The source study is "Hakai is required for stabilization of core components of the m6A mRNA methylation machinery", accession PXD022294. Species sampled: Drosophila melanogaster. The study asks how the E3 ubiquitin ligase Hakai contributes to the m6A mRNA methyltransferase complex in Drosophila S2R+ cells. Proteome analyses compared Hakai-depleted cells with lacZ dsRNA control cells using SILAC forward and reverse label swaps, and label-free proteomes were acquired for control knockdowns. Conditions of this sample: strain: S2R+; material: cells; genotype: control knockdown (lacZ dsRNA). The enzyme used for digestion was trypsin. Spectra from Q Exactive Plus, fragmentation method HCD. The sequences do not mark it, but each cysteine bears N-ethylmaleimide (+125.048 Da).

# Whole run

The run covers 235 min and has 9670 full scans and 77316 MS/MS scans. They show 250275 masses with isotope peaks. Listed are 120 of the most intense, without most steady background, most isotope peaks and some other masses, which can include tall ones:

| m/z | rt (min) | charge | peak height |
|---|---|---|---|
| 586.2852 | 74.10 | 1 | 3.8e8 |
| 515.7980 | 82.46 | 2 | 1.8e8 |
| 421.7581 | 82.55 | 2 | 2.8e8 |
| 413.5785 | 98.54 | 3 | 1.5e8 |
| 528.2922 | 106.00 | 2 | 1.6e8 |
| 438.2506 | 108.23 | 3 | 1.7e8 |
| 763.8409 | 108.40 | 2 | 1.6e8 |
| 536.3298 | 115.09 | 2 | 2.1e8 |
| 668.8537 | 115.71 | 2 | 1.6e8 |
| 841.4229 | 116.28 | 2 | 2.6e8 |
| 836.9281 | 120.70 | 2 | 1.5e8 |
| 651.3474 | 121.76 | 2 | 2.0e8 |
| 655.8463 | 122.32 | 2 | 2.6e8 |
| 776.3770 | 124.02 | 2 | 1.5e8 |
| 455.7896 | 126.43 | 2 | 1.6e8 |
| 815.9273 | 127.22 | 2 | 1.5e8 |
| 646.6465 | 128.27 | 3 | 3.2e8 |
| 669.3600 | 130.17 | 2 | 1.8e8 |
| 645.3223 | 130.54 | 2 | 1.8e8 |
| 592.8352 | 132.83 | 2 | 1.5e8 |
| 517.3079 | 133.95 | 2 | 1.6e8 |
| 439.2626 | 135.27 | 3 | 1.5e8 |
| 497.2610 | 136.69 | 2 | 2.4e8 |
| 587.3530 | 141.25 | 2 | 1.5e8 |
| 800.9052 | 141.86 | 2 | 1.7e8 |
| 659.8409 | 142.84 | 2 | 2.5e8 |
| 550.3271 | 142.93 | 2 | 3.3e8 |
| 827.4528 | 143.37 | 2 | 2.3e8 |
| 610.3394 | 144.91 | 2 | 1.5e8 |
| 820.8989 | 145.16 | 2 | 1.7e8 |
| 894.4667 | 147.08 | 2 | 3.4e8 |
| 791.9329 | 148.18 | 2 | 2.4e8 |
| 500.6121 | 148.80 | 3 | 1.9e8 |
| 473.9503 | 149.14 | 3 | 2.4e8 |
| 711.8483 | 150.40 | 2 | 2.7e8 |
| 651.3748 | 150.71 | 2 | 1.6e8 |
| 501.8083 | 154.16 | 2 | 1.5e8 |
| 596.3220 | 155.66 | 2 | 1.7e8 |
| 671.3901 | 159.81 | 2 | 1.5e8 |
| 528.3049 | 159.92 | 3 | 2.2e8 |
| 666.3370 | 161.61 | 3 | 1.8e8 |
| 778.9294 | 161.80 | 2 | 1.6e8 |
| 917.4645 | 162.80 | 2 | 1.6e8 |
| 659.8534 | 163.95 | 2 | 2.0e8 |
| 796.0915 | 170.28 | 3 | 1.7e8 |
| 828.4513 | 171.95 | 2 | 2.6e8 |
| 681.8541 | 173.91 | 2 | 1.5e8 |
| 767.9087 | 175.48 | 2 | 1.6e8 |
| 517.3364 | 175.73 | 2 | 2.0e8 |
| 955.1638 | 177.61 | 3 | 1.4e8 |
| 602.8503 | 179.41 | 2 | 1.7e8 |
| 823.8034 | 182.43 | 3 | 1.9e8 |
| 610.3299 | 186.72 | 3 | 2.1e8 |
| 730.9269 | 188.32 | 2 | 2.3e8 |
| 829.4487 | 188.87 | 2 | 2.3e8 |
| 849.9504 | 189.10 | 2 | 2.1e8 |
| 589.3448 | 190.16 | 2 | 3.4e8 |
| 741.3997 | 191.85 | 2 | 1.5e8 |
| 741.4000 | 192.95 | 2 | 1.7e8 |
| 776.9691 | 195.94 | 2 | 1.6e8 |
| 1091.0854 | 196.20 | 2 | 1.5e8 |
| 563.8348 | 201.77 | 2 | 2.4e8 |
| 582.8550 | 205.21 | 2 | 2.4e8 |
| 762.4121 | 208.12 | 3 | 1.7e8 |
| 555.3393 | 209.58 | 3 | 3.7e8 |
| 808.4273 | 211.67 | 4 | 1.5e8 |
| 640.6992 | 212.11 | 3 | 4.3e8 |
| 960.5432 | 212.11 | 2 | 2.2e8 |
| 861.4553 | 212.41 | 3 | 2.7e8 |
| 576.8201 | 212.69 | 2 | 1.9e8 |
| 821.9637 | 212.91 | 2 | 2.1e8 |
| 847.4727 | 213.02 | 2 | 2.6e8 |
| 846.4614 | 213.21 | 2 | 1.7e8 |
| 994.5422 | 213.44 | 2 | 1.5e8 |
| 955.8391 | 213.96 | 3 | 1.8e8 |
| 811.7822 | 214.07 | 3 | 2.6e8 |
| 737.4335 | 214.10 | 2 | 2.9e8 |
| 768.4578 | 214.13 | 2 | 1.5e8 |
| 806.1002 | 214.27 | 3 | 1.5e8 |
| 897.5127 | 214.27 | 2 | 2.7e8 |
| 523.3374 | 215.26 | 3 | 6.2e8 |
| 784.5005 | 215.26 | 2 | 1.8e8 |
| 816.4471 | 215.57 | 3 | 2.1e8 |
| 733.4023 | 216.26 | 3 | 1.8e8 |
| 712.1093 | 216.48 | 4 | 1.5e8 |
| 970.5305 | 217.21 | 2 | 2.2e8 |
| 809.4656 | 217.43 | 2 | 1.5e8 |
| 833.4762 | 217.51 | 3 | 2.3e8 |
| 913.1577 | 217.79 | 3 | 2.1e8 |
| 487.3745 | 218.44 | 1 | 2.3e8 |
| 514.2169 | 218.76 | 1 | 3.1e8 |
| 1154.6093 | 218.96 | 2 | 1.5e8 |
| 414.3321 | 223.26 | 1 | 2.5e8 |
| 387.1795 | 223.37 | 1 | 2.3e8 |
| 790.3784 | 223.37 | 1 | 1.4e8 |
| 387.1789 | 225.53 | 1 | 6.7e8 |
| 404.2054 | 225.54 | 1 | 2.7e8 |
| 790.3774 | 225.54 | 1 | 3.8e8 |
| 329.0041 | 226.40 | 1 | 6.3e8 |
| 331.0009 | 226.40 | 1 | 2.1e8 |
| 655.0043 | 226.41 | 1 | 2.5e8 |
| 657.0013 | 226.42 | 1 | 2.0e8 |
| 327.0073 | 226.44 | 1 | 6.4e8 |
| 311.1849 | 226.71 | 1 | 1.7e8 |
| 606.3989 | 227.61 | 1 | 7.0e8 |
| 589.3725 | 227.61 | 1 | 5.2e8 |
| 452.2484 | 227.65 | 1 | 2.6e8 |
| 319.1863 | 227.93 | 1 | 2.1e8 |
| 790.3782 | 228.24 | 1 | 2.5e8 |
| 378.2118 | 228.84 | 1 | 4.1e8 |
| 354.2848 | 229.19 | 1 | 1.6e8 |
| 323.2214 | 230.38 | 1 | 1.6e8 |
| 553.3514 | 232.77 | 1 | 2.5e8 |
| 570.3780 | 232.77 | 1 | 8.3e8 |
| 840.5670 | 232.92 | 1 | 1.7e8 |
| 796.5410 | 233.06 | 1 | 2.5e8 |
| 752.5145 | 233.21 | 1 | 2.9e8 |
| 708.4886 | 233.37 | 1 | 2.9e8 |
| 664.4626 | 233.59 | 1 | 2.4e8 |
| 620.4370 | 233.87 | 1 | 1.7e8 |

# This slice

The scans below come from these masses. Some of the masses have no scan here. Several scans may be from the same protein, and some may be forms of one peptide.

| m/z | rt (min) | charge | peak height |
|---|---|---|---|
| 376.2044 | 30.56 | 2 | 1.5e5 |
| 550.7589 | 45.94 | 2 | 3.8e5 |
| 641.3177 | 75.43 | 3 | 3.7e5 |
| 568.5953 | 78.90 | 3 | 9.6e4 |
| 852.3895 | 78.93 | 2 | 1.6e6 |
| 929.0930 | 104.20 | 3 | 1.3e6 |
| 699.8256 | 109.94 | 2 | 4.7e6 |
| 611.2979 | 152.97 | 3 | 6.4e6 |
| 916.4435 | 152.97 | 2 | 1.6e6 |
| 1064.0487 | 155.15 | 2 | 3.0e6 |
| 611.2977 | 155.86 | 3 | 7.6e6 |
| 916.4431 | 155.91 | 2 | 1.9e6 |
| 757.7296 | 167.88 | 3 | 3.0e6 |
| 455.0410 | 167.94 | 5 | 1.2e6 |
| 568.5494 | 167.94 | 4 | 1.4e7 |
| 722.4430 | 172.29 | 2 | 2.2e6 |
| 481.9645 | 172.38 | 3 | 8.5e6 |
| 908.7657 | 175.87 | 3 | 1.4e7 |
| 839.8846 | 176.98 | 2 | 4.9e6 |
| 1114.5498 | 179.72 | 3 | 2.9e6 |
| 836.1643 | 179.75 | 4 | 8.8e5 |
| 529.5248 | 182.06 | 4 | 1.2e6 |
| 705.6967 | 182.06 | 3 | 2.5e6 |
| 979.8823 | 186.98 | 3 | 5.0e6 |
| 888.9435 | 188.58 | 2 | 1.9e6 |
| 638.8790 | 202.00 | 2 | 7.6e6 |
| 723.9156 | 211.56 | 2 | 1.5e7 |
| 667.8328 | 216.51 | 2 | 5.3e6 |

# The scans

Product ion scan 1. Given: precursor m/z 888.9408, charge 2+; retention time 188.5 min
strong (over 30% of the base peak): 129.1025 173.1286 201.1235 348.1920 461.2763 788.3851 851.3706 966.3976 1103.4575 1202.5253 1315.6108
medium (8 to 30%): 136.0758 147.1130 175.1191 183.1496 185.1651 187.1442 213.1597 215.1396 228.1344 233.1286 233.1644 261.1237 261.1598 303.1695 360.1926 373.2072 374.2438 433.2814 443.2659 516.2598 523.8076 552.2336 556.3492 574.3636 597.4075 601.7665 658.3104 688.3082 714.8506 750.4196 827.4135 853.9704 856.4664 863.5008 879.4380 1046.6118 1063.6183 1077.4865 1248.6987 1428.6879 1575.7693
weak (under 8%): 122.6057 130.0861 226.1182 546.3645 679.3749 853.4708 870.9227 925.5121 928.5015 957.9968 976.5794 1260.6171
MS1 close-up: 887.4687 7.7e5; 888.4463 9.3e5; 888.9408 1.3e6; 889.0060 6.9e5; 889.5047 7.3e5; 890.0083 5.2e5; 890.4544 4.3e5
Ion assignments:
175.12: y1
516.26: y3
688.31: y5
851.37: y6
966.40: y7
1103.46: y8
552.23: y8^2
1202.53: y9
601.77: y9^2
1315.61: y10
658.31: y10^2
1428.69: y11
714.85: y11^2
1575.77: y12
788.39: y12^2
201.12: b2
348.19: b3
461.28: b4
574.36: b5
925.51: b8
1260.62: b11
443.27: b4-H2O
556.35: b5-H2O
173.13: a2
433.28: a4
546.36: a5
879.44: precursor-H2O^2
185.17: internal-LV-CO
213.16: internal-LV
233.16: internal-FL-CO
261.16: internal-FL
374.24: internal-FLL
136.08: immonium Y
Suggested sequence: TVFLLVHDYGDCLR at M+1 - 99%

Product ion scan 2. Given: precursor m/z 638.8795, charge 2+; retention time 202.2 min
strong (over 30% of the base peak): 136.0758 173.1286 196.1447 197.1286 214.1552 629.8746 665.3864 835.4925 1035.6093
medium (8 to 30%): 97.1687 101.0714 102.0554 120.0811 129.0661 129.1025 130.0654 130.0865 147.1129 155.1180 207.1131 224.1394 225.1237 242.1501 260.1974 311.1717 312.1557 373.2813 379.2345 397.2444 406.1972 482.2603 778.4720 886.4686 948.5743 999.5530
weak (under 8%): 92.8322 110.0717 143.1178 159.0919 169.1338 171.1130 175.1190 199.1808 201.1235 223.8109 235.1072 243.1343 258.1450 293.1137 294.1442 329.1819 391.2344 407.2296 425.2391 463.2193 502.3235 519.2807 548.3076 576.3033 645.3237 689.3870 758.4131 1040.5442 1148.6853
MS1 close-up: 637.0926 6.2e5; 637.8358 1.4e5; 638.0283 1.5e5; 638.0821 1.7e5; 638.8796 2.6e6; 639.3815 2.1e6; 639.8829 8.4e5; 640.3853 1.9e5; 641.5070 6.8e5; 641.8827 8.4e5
Ion assignments:
147.11: y1
260.20: y2
373.28: y3
502.32: y4
665.39: y5
778.47: y6
835.49: y7
948.57: y8
1035.61: y9
1148.69: y10
242.15: b2
329.18: b3
129.10: y1-H2O
130.09: y1-NH3
224.14: b2-H2O
225.12: b2-NH3
311.17: b3-H2O
312.16: b3-NH3
425.24: b4-NH3
482.26: b5-NH3
758.41: b7-NH3
886.47: b8-H2O
999.55: b9-H2O
101.07: a1
214.16: a2
629.87: precursor-H2O^2
143.12: internal-IG-CO
171.11: internal-IG
173.13: internal-IS-CO
201.12: internal-IS
243.13: internal-EL
258.15: internal-SIG
293.11: internal-YE
406.20: internal-IYE
463.22: internal-GIYE
519.28: internal-IYEL
102.06: immonium E
136.08: immonium Y
Suggested sequence: QISIGIYELLK - 99%

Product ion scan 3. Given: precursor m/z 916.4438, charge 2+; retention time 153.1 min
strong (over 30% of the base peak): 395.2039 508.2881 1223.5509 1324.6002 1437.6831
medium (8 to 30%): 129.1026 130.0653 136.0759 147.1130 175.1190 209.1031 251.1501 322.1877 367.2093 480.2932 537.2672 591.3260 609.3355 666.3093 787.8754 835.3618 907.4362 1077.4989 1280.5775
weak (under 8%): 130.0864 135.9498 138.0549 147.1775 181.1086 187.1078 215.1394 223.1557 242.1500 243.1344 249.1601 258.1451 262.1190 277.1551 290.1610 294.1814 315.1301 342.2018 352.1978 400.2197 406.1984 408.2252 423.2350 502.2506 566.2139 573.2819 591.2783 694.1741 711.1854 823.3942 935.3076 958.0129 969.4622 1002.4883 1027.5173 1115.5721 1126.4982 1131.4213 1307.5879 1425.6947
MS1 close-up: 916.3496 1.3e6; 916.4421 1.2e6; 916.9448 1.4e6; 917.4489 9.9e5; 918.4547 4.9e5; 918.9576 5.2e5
Ion assignments:
175.12: y1
573.28: y4
1126.50: y8
1223.55: y9
1324.60: y10
1437.68: y11
787.88: y12^2
823.39: y13^2
187.11: b2
258.15: b3
395.20: b4
508.29: b5
609.34: b6
591.33: b6-H2O
367.21: a4
480.29: a5
907.44: precursor-H2O^2
181.11: internal-AH-CO
209.10: internal-AH
215.14: internal-IT
223.16: internal-HI-CO
251.15: internal-HI
262.12: internal-NF
322.19: internal-AHI
352.20: internal-HIT
423.24: internal-AHIT
136.08: immonium Y
Suggested sequence: SVAHITPYNFEACVR - 99%

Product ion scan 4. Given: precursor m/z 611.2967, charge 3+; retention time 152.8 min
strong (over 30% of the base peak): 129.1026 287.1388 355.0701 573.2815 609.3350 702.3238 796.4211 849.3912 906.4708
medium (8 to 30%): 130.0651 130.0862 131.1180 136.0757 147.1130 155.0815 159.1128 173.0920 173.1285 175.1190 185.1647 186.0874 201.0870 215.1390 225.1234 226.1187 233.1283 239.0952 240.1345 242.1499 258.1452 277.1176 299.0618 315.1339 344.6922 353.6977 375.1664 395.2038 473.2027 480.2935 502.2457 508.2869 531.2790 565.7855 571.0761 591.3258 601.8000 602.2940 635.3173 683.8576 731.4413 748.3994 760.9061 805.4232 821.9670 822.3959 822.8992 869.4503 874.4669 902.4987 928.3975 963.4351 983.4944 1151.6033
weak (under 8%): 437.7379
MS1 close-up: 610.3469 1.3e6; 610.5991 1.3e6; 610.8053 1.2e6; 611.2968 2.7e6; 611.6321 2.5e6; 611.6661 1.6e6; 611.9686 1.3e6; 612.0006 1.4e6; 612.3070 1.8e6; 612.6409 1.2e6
The same neutral mass as scan 3, at another charge and at about the same time. Shared peaks include scan 3's b3, b4, b5, b6, y1 and y4.
Ion assignments:
175.12: y1
502.25: y3
573.28: y4
702.32: y5
849.39: y6
963.44: y7
258.15: b3
395.20: b4
508.29: b5
609.34: b6
353.70: b7^2
869.45: b8
983.49: b9
565.79: b10^2
240.13: b3-H2O
591.33: b6-H2O
344.69: b7-H2O^2
159.11: a2
480.29: a5
173.09: internal-EA-CO
201.09: internal-EA
215.14: internal-IT
277.12: internal-FE
375.17: internal-PYN
136.08: immonium Y
Suggested sequence: SVAHITPYNFEACVR - 99%

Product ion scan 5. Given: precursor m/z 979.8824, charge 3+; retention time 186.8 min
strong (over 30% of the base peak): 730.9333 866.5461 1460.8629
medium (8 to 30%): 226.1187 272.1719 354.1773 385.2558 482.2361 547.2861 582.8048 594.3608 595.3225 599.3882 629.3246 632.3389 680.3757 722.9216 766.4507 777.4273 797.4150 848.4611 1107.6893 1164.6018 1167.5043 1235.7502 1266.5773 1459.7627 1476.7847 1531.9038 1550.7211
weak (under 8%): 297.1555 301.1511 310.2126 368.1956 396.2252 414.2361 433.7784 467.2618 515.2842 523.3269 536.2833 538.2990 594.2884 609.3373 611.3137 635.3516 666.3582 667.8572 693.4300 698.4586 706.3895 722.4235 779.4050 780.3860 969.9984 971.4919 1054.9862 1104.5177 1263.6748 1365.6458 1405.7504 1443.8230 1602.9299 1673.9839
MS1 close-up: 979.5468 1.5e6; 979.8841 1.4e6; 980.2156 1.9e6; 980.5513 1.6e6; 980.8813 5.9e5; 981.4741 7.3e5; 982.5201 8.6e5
Ion assignments:
272.17: y2
385.26: y3
599.39: y5
698.46: y6
866.55: y8
433.78: y8^2
1107.69: y10
1235.75: y11
1460.86: y13
730.93: y13^2
1531.90: y14
766.45: y14^2
1602.93: y15
1673.98: y16
301.15: b3
414.24: b4
515.28: b5
629.32: b6
797.42: b8
1164.60: b12
1263.67: b13
1405.75: b15
1476.78: b16
1443.82: y13-NH3
722.42: y13-NH3^2
396.23: b4-H2O
611.31: b6-H2O
779.41: b8-H2O
780.39: b8-NH3
1459.76: b16-NH3
226.12: internal-PQ
297.16: internal-APQ
354.18: internal-PQQ
368.20: internal-APQA
467.26: internal-QQLP
482.24: internal-PQQQ
536.28: internal-PAPQAA
538.30: internal-PQAAVA
595.32: internal-PQQQL
722.92: y13-NH3^2 isotope
Suggested sequence: AQTLTNPAPQAAVAAAPQQQLPAVTILPR at M+1 - 99%

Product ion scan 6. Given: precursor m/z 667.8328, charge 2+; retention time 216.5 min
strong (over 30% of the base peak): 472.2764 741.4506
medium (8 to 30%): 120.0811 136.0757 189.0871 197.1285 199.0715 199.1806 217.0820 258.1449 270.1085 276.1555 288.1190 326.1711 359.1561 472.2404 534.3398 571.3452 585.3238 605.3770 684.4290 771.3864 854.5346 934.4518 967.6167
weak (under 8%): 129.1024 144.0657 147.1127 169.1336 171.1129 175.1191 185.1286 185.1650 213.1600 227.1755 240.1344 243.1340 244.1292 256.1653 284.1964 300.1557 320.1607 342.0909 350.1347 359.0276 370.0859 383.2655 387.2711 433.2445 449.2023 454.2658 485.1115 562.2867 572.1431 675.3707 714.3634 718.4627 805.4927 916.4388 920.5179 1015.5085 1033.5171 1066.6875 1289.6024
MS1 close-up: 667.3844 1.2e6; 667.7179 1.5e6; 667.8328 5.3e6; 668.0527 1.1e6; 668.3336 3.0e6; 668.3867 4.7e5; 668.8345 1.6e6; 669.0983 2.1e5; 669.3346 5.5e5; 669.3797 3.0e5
Ion assignments:
175.12: y1
387.27: y3
534.34: y4
605.38: y5
718.46: y6
805.49: y7
920.52: y8
120.08: immonium F
Suggested sequence: CWDSLAFIVR - 90%

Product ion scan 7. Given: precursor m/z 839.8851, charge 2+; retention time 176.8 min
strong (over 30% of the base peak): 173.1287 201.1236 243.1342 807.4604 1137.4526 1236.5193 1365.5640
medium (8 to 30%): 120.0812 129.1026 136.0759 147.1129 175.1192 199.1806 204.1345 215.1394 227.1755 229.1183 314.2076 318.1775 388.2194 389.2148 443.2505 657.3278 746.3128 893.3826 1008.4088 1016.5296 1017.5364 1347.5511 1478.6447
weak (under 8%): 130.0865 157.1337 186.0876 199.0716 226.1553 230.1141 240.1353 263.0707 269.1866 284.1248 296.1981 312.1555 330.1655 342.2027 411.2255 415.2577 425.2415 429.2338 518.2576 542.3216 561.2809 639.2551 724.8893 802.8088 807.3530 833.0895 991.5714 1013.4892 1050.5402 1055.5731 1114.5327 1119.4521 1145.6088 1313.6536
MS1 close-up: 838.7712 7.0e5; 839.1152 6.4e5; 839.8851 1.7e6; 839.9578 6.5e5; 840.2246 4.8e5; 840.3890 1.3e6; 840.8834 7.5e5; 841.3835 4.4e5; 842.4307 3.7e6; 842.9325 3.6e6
Ion assignments:
147.11: y1
204.13: y2
318.18: y3
389.21: y4
518.26: y5
746.31: y6
893.38: y7
1008.41: y8
1137.45: y9
1236.52: y10
1365.56: y11
1478.64: y12
201.12: b2
314.21: b3
443.25: b4
542.32: b5
129.10: y1-H2O
130.09: y1-NH3
1119.45: y9-H2O
1347.55: y11-H2O
296.20: b3-H2O
425.24: b4-H2O
173.13: a2
415.26: a4
186.09: internal-AN
199.18: internal-LI-CO
215.14: internal-IE-CO
227.18: internal-LI
229.12: internal-EV
243.13: internal-IE
342.20: internal-IEV
120.08: immonium F
Suggested sequence: SLIEVEDFCEANGK - 99%

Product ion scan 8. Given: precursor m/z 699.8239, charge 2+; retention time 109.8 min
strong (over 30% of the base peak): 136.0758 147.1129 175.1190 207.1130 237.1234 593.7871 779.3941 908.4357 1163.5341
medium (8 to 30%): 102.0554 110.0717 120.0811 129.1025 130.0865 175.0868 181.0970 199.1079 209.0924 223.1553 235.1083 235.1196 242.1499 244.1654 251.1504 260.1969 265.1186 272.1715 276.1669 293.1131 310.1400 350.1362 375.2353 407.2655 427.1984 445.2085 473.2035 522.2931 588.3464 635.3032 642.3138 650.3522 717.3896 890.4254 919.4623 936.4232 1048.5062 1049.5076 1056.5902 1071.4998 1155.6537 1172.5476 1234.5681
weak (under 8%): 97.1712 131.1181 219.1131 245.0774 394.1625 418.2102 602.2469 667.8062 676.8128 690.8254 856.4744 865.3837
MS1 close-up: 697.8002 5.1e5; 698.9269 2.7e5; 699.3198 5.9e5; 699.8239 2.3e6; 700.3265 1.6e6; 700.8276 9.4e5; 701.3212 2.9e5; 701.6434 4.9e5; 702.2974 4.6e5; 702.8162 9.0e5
Ion assignments:
147.11: y1
260.20: y2
407.27: y3
522.29: y4
650.35: y5
779.39: y6
908.44: y7
1071.50: y8
1172.55: y9
635.30: y10^2
129.10: y1-H2O
130.09: y1-NH3
890.43: y7-H2O
209.09: b2-H2O
310.14: b3-H2O
473.20: b4-H2O
602.25: b5-H2O
102.06: a1
199.11: a2
690.83: precursor-H2O^2
394.16: internal-TYE
120.08: immonium F
136.08: immonium Y
Suggested sequence: EPTYEEQDFIK - 99%

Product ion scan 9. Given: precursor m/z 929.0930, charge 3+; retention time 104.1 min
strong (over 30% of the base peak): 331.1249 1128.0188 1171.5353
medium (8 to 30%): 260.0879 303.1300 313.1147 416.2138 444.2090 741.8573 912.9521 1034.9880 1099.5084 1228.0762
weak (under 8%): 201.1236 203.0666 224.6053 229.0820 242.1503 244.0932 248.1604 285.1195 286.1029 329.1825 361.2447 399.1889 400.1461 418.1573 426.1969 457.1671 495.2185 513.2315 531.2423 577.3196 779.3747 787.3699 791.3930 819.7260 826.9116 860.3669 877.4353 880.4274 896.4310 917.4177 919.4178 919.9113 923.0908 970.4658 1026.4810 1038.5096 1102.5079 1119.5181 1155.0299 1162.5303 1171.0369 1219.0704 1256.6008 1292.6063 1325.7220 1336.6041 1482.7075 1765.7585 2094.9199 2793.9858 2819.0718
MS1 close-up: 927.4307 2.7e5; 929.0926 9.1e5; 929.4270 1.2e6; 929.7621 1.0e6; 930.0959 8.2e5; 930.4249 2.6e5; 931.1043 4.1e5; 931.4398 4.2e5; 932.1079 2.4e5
Ion assignments:
248.16: y2
361.24: y3
577.32: y5
779.37: y7
880.43: y8
1256.60: y11
1482.71: y13
741.86: y13^2
791.39: y14^2
826.91: y15^2
877.44: y16^2
912.95: y17^2
970.47: y18^2
1034.99: y19^2
1099.51: y20^2
1128.02: y21^2
1171.54: y22^2
1228.08: y23^2
203.07: b2
260.09: b3
331.12: b4
444.21: b5
531.24: b6
1162.53: y22-H2O^2
1219.07: y23-H2O^2
313.11: b4-H2O
426.20: b5-H2O
513.23: b6-H2O
303.13: a4
416.21: a5
923.09: precursor-H2O^3
201.12: internal-IS
242.15: internal-GAI
244.09: internal-DGA
329.18: internal-GAIS
Suggested sequence: SDGAISGEEDATAVPERGYTSDSEITK - 99%

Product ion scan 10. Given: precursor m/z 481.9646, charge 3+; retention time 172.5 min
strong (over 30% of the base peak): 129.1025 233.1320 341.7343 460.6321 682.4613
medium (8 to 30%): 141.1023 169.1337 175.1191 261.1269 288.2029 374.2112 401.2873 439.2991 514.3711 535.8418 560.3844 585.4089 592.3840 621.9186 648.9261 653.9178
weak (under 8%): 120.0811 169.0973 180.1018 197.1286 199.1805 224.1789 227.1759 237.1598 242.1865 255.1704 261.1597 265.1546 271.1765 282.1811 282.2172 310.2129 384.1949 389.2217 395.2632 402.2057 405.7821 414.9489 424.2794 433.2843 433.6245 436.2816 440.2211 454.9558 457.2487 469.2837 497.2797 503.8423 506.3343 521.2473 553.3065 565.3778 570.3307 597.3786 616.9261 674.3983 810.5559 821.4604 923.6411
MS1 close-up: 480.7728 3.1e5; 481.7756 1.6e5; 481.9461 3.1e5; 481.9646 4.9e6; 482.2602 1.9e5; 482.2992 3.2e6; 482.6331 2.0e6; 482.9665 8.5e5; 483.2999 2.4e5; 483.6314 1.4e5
Ion assignments:
175.12: y1
288.20: y2
401.29: y3
514.37: y4
585.41: y5
682.46: y6
341.73: y6^2
810.56: y7
405.78: y7^2
923.64: y8
535.84: y9^2
592.38: y10^2
648.93: y11^2
261.13: b2
374.21: b3
521.25: b4
271.18: y2-NH3
503.84: y9-CH4SO^2
560.38: y10-CH4SO^2
616.93: y11-CH4SO^2
197.13: b2-CH4SO
310.21: b3-CH4SO
457.25: b8-NH3^2
570.33: b10-NH3^2
233.13: a2
460.63: precursor-CH4SO^3
141.10: internal-PA-CO
169.10: internal-PA
199.18: internal-LL-CO
227.18: internal-LL
242.19: internal-LK
282.18: internal-PAL
389.22: internal-M(+15.99)LK
395.26: internal-PALL
Suggested sequence: M(+15.99)LLM(+15.99)LKPALLLR - 99%

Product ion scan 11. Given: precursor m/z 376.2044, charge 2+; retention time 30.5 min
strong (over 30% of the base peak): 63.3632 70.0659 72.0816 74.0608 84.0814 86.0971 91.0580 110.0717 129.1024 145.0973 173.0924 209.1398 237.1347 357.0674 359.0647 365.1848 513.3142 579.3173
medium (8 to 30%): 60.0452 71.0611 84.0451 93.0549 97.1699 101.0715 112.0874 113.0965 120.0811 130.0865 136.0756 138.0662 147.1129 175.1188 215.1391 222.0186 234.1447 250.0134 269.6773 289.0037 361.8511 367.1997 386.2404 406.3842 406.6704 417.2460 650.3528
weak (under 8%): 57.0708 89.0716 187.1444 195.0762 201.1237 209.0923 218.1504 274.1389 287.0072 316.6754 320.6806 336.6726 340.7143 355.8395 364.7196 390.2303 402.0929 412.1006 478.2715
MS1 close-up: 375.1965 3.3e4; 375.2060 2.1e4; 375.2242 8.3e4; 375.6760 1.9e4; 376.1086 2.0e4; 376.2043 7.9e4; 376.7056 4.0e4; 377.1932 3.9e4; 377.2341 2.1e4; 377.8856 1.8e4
Ion assignments:
147.11: y1
234.14: y2
365.18: y3
478.27: y4
579.32: y5
650.35: y6
173.09: b2
274.14: b3
129.10: y1-H2O
130.09: y1-NH3
316.68: y6-H2O^2
74.06: a1
145.10: a2
367.20: precursor-H2O^2
60.05: immonium S
84.08: immonium K-NH3
86.10: immonium L/I
Suggested sequence: TATIMSK - 99%

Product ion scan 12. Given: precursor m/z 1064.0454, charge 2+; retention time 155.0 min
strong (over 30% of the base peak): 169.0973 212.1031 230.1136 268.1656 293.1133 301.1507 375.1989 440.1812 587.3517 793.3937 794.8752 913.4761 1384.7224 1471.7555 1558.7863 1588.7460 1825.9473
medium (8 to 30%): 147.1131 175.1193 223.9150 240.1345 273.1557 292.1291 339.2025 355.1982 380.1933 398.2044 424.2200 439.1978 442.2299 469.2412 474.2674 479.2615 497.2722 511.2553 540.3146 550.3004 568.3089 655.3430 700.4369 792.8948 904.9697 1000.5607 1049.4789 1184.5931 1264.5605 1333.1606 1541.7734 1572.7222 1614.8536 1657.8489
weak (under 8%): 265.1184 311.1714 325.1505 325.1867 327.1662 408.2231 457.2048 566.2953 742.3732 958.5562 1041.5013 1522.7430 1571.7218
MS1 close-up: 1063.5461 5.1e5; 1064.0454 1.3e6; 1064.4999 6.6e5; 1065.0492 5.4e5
Ion assignments:
147.11: y1
375.20: y3
474.27: y4
587.35: y5
700.44: y6
1000.56: y8
1384.72: y12
1471.76: y13
1558.79: y14
1657.85: y15
1825.95: y17
913.48: y17^2
230.11: b3
301.15: b4
398.20: b5
469.24: b6
568.31: b7
655.34: b8
742.37: b9
1541.77: y14-NH3
904.97: y17-NH3^2
212.10: b3-H2O
380.19: b5-H2O
550.30: b7-H2O
273.16: a4
540.31: a7
169.10: internal-AP
240.13: internal-AAP
268.17: internal-PAV
311.17: internal-AAPA
327.17: internal-SAAP
339.20: internal-APAV
355.20: internal-PAVS
442.23: internal-PAVSS
Suggested sequence: ASAAPAVSSPSAENWILVNNK at M+1 - 99%

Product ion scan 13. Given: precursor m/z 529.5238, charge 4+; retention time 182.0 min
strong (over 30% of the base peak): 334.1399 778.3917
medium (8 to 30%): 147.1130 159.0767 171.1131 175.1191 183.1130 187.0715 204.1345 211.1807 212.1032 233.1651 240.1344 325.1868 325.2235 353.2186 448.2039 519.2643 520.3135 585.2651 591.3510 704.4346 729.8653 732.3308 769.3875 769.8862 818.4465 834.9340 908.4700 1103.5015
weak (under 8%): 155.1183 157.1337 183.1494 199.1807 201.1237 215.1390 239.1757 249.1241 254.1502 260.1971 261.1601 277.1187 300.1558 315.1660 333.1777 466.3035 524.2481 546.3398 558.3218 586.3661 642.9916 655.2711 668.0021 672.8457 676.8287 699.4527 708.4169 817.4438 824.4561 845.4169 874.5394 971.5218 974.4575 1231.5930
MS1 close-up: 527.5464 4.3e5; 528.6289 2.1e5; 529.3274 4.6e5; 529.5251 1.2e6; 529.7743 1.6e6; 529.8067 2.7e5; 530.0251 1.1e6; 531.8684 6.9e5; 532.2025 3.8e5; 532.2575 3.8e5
Ion assignments:
147.11: y1
204.13: y2
333.18: y3
448.20: y4
585.27: y5
732.33: y6
845.42: y7
974.46: y8
1103.50: y9
1231.59: y10
672.85: y11^2
729.87: y12^2
778.39: y13^2
519.26: y13^3
834.93: y14^2
908.47: y15^2
668.00: y17^3
171.11: b2
300.16: b3
315.17: y3-H2O
769.39: y13-H2O^2
769.89: y13-NH3^2
159.08: internal-GE-CO
187.07: internal-GE
212.10: internal-PN
233.17: internal-FL-CO
249.12: internal-EF-CO
261.16: internal-FL
277.12: internal-EF
325.19: internal-LPN
334.14: internal-GEF
Suggested sequence: IGEFLPNLKEELFHDEGK - 99%

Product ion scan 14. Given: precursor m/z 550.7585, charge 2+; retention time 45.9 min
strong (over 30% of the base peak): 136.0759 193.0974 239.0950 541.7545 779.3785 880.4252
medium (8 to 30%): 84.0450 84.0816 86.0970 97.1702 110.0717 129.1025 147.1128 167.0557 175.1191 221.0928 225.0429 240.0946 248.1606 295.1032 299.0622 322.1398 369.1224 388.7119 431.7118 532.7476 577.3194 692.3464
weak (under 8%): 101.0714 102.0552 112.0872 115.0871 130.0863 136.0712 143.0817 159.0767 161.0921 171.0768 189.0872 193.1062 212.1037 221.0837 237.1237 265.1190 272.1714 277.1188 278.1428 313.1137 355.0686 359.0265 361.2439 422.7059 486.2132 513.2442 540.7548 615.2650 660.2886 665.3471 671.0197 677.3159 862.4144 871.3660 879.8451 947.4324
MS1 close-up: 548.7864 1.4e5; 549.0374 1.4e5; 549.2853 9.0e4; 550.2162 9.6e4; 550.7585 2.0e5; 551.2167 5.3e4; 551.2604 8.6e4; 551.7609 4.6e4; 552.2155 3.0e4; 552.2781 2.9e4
Relative to scan 9, the neutral mass is about 1684.75 Da lighter. Recurring here: that scan's y2, y3, y5, y7 and y8.
Ion assignments:
147.11: y1
248.16: y2
361.24: y3
577.32: y5
692.35: y6
779.38: y7
880.43: y8
221.09: b2
322.14: b3
129.10: y1-H2O
130.09: y1-NH3
862.41: y8-H2O
431.71: y8-H2O^2
513.24: y9-H2O^2
193.10: a2
541.75: precursor-H2O^2
161.09: internal-TS-CO
171.08: internal-TS-H2O
189.09: internal-TS
237.12: internal-YT-CO
265.12: internal-YT
84.05: immonium E-H2O
84.08: immonium K-NH3
86.10: immonium L/I
102.06: immonium E
136.08: immonium Y
Suggested sequence: GYTSDSEITK - 99%

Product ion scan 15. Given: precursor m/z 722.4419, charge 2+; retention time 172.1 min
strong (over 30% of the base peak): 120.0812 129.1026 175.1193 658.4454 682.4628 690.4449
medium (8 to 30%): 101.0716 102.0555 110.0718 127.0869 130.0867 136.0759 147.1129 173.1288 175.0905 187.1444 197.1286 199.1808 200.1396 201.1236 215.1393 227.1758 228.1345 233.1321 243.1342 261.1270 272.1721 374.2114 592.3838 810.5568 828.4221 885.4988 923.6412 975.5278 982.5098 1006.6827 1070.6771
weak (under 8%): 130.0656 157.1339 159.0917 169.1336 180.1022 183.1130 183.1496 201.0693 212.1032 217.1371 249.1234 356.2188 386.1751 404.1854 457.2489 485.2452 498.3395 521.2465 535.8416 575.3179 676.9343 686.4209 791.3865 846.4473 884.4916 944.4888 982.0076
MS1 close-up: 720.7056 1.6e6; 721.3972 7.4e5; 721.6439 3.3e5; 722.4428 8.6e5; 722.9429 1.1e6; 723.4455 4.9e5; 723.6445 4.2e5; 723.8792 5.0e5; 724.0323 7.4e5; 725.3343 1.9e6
Same neutral mass as scan 10, in a different charge state and at about the same time. Recurring here: scan 10's b3, b4, y1, y6, y7, y8, y9^2 and y10^2.
Ion assignments:
175.12: y1
682.46: y6
810.56: y7
923.64: y8
1070.68: y9
535.84: y9^2
592.38: y10^2
261.13: b2
374.21: b3
521.25: b4
1006.68: y9-CH4SO
197.13: b2-CH4SO
457.25: b8-NH3^2
233.13: a2
690.44: precursor-CH4SO^2
Suggested sequence: M(+15.99)LLM(+15.99)LKPALLLR - 99%

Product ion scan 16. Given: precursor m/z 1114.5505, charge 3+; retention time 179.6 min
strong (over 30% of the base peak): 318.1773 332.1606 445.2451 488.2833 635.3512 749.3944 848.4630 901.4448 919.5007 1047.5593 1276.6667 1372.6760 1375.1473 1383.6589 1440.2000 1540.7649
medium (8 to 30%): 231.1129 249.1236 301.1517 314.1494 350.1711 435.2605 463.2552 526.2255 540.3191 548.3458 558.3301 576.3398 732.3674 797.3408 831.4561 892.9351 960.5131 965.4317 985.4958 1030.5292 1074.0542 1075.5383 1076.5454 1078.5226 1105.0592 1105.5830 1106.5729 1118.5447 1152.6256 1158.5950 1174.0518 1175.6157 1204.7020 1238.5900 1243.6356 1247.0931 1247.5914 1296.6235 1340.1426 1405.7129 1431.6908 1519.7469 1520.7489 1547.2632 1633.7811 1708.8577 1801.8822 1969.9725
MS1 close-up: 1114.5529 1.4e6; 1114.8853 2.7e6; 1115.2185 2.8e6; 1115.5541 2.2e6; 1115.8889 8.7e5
Ion assignments:
318.18: y3
488.28: y5
635.35: y6
749.39: y7
848.46: y8
919.50: y9
1047.56: y10
1175.62: y11
1276.67: y12
1405.71: y13
1519.75: y14
1633.78: y15
1801.88: y17
901.44: y17^2
1969.97: y19
985.50: y19^2
1118.54: y21^2
1247.09: y23^2
1296.62: y24^2
1340.14: y25^2
1383.66: y26^2
1440.20: y27^2
1547.26: y29^2
249.12: b2
350.17: b3
463.26: b4
576.34: b5
1106.57: b10
1243.64: b11
1372.68: b12
1540.76: b14
1708.86: b16
1247.59: b23^2
301.15: y3-NH3
732.37: y7-NH3
1030.53: y10-NH3
1158.60: y11-NH3
892.94: y17-NH3^2
1174.05: y22-NH3^2
1375.15: y26-NH3^2
1431.69: y27-NH3^2
231.11: b2-H2O
332.16: b3-H2O
445.25: b4-H2O
558.33: b5-H2O
831.46: b8-H2O
960.51: b9-H2O
1238.59: b23-H2O^2
435.26: a4
548.35: a5
526.23: internal-PANNE
1520.75: y14 isotope
Suggested sequence: FTTLLSSVEQHEPAPANNETQQAVNFGLNGK - 99%

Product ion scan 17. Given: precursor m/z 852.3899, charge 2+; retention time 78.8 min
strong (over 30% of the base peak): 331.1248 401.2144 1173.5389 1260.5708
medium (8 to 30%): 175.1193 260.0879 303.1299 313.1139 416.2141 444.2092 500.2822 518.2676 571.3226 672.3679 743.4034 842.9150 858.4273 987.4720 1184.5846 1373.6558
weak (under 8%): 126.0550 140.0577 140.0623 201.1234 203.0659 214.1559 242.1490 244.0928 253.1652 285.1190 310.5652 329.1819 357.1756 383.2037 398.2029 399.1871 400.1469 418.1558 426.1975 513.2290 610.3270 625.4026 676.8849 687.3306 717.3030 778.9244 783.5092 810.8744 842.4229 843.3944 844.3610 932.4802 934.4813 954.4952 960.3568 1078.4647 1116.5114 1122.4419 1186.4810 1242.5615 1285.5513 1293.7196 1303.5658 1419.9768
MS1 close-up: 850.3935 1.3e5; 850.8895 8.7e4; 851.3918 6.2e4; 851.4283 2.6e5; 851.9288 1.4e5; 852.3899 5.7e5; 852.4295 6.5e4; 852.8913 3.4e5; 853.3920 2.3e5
Against scan 9, the neutral mass is about 1081.49 Da lighter. Recurring here: scan 9's b2, b3, b4 and b5. Moved by the same mass, divided by the ion's charge: that scan's y13 to 401.21 (y3 here), y23^2 to 687.33 (y13^2 here).
Ion assignments:
175.12: y1
401.21: y3
500.28: y4
571.32: y5
672.37: y6
743.40: y7
858.43: y8
987.47: y9
1116.51: y10
1173.54: y11
1260.57: y12
1373.66: y13
687.33: y13^2
203.07: b2
260.09: b3
331.12: b4
444.21: b5
717.30: b8
1303.57: b14
383.20: y3-H2O
1242.56: y12-H2O
313.11: b4-H2O
426.20: b5-H2O
513.23: b6-H2O
1186.48: b13-H2O
1285.55: b14-H2O
303.13: a4
416.21: a5
201.12: internal-IS
242.15: internal-GAI
244.09: internal-DGA
329.18: internal-GAIS
357.18: internal-DGAI
Suggested sequence: SDGAISGEEDATAVPER - 99%

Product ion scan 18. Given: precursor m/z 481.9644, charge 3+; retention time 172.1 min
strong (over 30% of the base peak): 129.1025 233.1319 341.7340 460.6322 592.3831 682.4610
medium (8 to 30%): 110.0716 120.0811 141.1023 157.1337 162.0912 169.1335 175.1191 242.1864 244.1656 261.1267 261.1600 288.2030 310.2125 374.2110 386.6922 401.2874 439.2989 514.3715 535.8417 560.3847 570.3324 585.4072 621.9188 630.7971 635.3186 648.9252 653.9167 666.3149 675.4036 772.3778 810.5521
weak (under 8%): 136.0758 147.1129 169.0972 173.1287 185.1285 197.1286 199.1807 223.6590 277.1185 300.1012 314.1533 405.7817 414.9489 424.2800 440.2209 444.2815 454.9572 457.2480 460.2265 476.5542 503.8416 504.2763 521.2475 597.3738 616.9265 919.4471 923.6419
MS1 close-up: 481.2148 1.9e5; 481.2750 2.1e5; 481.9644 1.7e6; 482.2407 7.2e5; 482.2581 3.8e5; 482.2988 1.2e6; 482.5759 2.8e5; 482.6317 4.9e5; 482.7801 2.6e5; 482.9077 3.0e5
Same precursor as scan 10 and at about the same time. Shared peaks include scan 10's y6, y6^2, y7, y7^2, y8, y9^2, y10^2 and y11^2.
Ion assignments:
175.12: y1
288.20: y2
401.29: y3
514.37: y4
585.41: y5
682.46: y6
341.73: y6^2
810.55: y7
405.78: y7^2
923.64: y8
535.84: y9^2
592.38: y10^2
648.93: y11^2
261.13: b2
374.21: b3
521.25: b4
503.84: y9-CH4SO^2
560.38: y10-CH4SO^2
616.93: y11-CH4SO^2
197.13: b2-CH4SO
310.21: b3-CH4SO
457.25: b8-NH3^2
570.33: b10-NH3^2
233.13: a2
460.63: precursor-CH4SO^3
141.10: internal-PA-CO
157.13: internal-AL-CO
169.10: internal-PA
185.13: internal-AL
242.19: internal-LK
Suggested sequence: M(+15.99)LLM(+15.99)LKPALLLR - 99%

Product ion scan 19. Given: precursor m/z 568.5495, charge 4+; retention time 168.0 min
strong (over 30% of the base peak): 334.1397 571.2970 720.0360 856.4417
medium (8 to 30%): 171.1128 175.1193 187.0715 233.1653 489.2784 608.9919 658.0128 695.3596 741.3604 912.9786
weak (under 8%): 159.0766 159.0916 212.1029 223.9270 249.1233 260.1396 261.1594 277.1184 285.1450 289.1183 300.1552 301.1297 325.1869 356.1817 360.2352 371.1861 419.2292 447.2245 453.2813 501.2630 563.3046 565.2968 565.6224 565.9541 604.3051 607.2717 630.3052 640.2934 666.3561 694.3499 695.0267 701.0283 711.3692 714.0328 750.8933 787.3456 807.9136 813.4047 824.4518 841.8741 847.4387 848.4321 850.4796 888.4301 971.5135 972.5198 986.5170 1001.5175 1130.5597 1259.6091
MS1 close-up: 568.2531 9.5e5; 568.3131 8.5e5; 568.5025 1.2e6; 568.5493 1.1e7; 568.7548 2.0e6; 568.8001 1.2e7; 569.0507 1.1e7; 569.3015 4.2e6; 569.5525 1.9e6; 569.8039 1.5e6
Compared with scan 13, this peptide measures about 156.10 Da heavier. Recurring here: scan 13's b2 and b3. Shifted by that mass: scan 13's y2 to 360.24 (y3 here), y3 to 489.28 (y4 here), y4 to 604.31 (y5 here), y5 to 741.36 (y6 here), y6 to 888.43 (y7 here).
Ion assignments:
175.12: y1
360.24: y3
489.28: y4
604.31: y5
741.36: y6
371.19: y6^2
888.43: y7
1001.52: y8
501.26: y8^2
1130.56: y9
1259.61: y10
630.31: y10^2
694.35: y11^2
750.89: y12^2
807.91: y13^2
856.44: y14^2
571.30: y14^3
912.98: y15^2
608.99: y15^3
986.52: y16^2
658.01: y16^3
701.03: y17^3
720.04: y18^3
171.11: b2
300.16: b3
447.22: b4
847.44: y14-H2O^2
419.23: a4
159.08: internal-GE-CO
187.07: internal-GE
212.10: internal-PN
233.17: internal-FL-CO
249.12: internal-EF-CO
261.16: internal-FL
277.12: internal-EF
325.19: internal-LPN
334.14: internal-GEF
453.28: internal-PNLK
711.37: internal-PNLKEE
Suggested sequence: IGEFLPNLKEELFHDEGKR - 99%

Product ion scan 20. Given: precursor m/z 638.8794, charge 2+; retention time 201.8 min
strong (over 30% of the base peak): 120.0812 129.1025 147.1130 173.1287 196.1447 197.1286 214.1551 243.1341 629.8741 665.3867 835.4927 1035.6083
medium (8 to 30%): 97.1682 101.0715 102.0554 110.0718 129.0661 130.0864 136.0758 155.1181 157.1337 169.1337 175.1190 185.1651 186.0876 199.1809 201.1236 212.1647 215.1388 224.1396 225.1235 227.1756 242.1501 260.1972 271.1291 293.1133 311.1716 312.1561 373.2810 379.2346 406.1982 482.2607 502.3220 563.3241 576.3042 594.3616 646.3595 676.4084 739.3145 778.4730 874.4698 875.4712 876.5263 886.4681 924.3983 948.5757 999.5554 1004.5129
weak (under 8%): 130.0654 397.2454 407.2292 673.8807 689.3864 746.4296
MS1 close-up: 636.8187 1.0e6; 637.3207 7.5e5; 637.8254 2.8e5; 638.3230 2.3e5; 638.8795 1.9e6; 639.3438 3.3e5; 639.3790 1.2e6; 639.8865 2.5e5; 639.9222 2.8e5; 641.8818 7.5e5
The same precursor as scan 2 and at about the same time. Shared peaks include scan 2's y2, y3, y4, y5, y6, y7, y8 and y9.
Ion assignments:
147.11: y1
260.20: y2
373.28: y3
502.32: y4
665.39: y5
778.47: y6
835.49: y7
948.58: y8
1035.61: y9
242.15: b2
129.10: y1-H2O
130.09: y1-NH3
224.14: b2-H2O
225.12: b2-NH3
311.17: b3-H2O
312.16: b3-NH3
482.26: b5-NH3
594.36: b6-H2O
886.47: b8-H2O
999.56: b9-H2O
101.07: a1
214.16: a2
629.87: precursor-H2O^2
173.13: internal-IS-CO
199.18: internal-LL-CO
201.12: internal-IS
215.14: internal-EL-CO
227.18: internal-LL
243.13: internal-EL
293.11: internal-YE
406.20: internal-IYE
102.06: immonium E
136.08: immonium Y
Suggested sequence: QISIGIYELLK - 99%

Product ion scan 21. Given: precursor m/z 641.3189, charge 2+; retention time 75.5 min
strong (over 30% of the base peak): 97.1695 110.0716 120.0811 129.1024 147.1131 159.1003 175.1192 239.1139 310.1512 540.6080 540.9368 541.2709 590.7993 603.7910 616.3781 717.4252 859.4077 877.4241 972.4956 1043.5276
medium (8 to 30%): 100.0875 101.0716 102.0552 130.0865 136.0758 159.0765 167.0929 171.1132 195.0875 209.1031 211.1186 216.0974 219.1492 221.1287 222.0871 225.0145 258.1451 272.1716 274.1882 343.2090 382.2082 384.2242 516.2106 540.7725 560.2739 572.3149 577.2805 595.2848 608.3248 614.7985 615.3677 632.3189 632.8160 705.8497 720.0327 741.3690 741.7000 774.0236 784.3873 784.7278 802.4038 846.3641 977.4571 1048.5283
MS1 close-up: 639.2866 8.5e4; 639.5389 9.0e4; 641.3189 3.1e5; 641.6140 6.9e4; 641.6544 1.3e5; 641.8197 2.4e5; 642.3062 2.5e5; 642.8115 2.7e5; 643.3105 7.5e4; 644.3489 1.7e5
Ion assignments:
175.12: y1
859.41: y6
972.50: y7
1043.53: y8
590.80: y9^2
239.11: b2
310.15: b3
211.12: a2
632.32: precursor-H2O^2
101.07: immonium Q
110.07: immonium H
632.82: precursor-H2O^2 isotope
Suggested sequence: THAISCLQQR - 70%; anything else - 30%

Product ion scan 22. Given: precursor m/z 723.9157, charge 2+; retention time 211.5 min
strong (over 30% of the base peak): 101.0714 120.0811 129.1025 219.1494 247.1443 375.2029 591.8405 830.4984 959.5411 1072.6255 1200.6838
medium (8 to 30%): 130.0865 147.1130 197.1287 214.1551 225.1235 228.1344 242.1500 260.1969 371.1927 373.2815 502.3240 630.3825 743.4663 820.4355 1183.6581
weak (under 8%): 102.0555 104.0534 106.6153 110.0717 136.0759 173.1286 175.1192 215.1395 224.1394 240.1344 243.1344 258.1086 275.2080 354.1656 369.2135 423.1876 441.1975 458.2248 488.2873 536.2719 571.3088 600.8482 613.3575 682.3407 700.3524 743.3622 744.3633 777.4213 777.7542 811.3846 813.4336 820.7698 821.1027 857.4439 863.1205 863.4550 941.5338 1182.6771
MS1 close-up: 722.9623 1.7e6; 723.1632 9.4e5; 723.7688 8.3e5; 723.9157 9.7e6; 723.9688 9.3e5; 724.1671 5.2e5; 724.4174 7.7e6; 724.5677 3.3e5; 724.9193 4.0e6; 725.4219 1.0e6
Ion assignments:
147.11: y1
260.20: y2
373.28: y3
502.32: y4
630.38: y5
743.47: y6
830.50: y7
959.54: y8
1072.63: y9
1200.68: y10
600.85: y10^2
247.14: b2
375.20: b3
488.29: b4
129.10: y1-H2O
130.09: y1-NH3
613.36: y5-NH3
941.53: y8-H2O
1182.68: y10-H2O
1183.66: y10-NH3
591.84: y10-H2O^2
219.15: a2
214.16: internal-QL-CO
215.14: internal-LE-CO
225.12: internal-LE-H2O
228.13: internal-VQ
242.15: internal-QL
243.13: internal-LE
258.11: internal-QE
371.19: internal-QLE
458.22: internal-QLES
101.07: immonium Q
102.06: immonium E
120.08: immonium F
Suggested sequence: FVQLESLQELLK - 99%

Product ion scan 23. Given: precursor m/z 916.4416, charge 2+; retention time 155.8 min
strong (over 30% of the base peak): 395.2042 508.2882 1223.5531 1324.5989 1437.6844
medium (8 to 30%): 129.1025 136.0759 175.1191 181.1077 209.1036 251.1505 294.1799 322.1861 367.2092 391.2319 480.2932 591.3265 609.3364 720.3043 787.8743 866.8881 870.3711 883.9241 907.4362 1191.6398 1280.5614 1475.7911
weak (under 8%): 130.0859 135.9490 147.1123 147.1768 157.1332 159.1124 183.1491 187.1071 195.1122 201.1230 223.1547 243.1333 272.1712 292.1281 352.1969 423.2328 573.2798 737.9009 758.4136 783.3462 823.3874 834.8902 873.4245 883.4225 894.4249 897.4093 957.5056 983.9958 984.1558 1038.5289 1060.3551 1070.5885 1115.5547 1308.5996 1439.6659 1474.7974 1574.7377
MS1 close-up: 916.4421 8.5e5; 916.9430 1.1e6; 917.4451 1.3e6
The same neutral mass as scan 4, at another charge, but 3 min later. Shared peaks include that scan's b4, b5, b6, y1 and y4.
Ion assignments:
175.12: y1
573.28: y4
1223.55: y9
1324.60: y10
1437.68: y11
1574.74: y12
787.87: y12^2
823.39: y13^2
187.11: b2
395.20: b4
508.29: b5
609.34: b6
591.33: b6-H2O
159.11: a2
367.21: a4
480.29: a5
907.44: precursor-H2O^2
181.11: internal-AH-CO
209.10: internal-AH
223.15: internal-HI-CO
251.15: internal-HI
322.19: internal-AHI
352.20: internal-HIT
423.23: internal-AHIT
136.08: immonium Y
Suggested sequence: SVAHITPYNFEACVR - 99%

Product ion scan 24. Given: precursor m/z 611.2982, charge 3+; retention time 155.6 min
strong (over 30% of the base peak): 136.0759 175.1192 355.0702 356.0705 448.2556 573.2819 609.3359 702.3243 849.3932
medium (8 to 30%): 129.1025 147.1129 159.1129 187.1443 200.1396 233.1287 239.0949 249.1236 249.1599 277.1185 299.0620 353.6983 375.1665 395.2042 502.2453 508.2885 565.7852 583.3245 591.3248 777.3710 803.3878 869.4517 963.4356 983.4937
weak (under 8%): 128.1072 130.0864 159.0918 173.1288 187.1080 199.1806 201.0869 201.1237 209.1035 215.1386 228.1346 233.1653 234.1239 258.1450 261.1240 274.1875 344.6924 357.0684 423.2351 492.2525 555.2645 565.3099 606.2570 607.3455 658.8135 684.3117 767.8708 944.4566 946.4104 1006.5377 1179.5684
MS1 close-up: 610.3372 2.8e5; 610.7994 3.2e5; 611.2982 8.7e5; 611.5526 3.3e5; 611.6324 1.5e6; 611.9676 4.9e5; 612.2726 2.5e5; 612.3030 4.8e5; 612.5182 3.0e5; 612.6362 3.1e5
Same neutral mass as scan 3, in a different charge state, but 3 min later. Recurring here: that scan's b2, b3, b4, b5, b6, y1 and y4.
Ion assignments:
175.12: y1
274.19: y2
502.25: y3
573.28: y4
702.32: y5
849.39: y6
963.44: y7
187.11: b2
258.15: b3
395.20: b4
508.29: b5
609.34: b6
353.70: b7^2
869.45: b8
983.49: b9
492.25: b9^2
565.79: b10^2
684.31: y5-H2O
946.41: y7-NH3
591.32: b6-H2O
344.69: b7-H2O^2
159.11: a2
187.14: internal-IT-CO
201.09: internal-EA
209.10: internal-AH
215.14: internal-IT
233.13: internal-PY-CO
249.12: internal-FE-CO
261.12: internal-PY
277.12: internal-FE
375.17: internal-PYN
423.24: internal-AHIT
136.08: immonium Y
Suggested sequence: SVAHITPYNFEACVR - 99%

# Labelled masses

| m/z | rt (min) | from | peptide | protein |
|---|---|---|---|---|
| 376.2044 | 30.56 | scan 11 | TATIMSK | garz |
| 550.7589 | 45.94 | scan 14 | GYTSDSEITK | garz |
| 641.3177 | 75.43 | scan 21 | THAISCLQQR (uncertain) | garz, if the peptide is right |
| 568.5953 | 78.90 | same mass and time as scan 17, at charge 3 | SDGAISGEEDATAVPER | garz |
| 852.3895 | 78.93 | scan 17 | SDGAISGEEDATAVPER | garz |
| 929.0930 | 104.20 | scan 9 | SDGAISGEEDATAVPERGYTSDSEITK | garz |
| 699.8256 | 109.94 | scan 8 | EPTYEEQDFIK | garz |
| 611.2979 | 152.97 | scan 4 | SVAHITPYNFEACVR | garz |
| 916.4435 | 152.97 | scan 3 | SVAHITPYNFEACVR | garz |
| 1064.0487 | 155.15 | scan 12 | ASAAPAVSSPSAENWILVNNK at M+1 | garz |
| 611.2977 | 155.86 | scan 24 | SVAHITPYNFEACVR | garz |
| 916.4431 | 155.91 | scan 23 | SVAHITPYNFEACVR | garz |
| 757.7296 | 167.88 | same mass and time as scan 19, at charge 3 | IGEFLPNLKEELFHDEGKR | garz |
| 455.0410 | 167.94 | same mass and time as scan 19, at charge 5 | IGEFLPNLKEELFHDEGKR | garz |
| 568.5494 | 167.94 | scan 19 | IGEFLPNLKEELFHDEGKR | garz |
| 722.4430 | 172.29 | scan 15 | M(+15.99)LLM(+15.99)LKPALLLR | garz |
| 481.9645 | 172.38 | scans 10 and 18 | M(+15.99)LLM(+15.99)LKPALLLR | garz |
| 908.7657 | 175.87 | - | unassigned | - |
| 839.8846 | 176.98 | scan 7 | SLIEVEDFCEANGK | garz |
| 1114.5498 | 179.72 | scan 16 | FTTLLSSVEQHEPAPANNETQQAVNFGLNGK | garz |
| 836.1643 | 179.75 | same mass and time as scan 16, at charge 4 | FTTLLSSVEQHEPAPANNETQQAVNFGLNGK | garz |
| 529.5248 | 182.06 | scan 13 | IGEFLPNLKEELFHDEGK | garz |
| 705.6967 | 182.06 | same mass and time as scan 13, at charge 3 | IGEFLPNLKEELFHDEGK | garz |
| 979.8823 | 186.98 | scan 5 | AQTLTNPAPQAAVAAAPQQQLPAVTILPR at M+1 | garz |
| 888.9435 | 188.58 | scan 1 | TVFLLVHDYGDCLR at M+1 | garz |
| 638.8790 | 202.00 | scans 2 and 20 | QISIGIYELLK | garz |
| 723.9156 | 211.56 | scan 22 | FVQLESLQELLK | garz |
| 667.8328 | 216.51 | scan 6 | CWDSLAFIVR | garz |

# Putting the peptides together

- Scans 1, 2, 3, 4, 5, 6, 7, 8, 9, 10, 11, 12, 13, 14, 15, 16, 17, 18, 19, 20, 22, 23 and 24: 17 peptides of Golgi-specific brefeldin A-resistance guanine nucleotide exchange factor 1 (garz, A1Z8W8). These scans cover residues 929-959, 966-979, 1001-1014, 1045-1055, 1075-1086, 1185-1196, 1200-1210, 1256-1303, 1344-1368, 1566-1572 and 1650-1697 of its 1983 residues. Scan 21 may belong here too.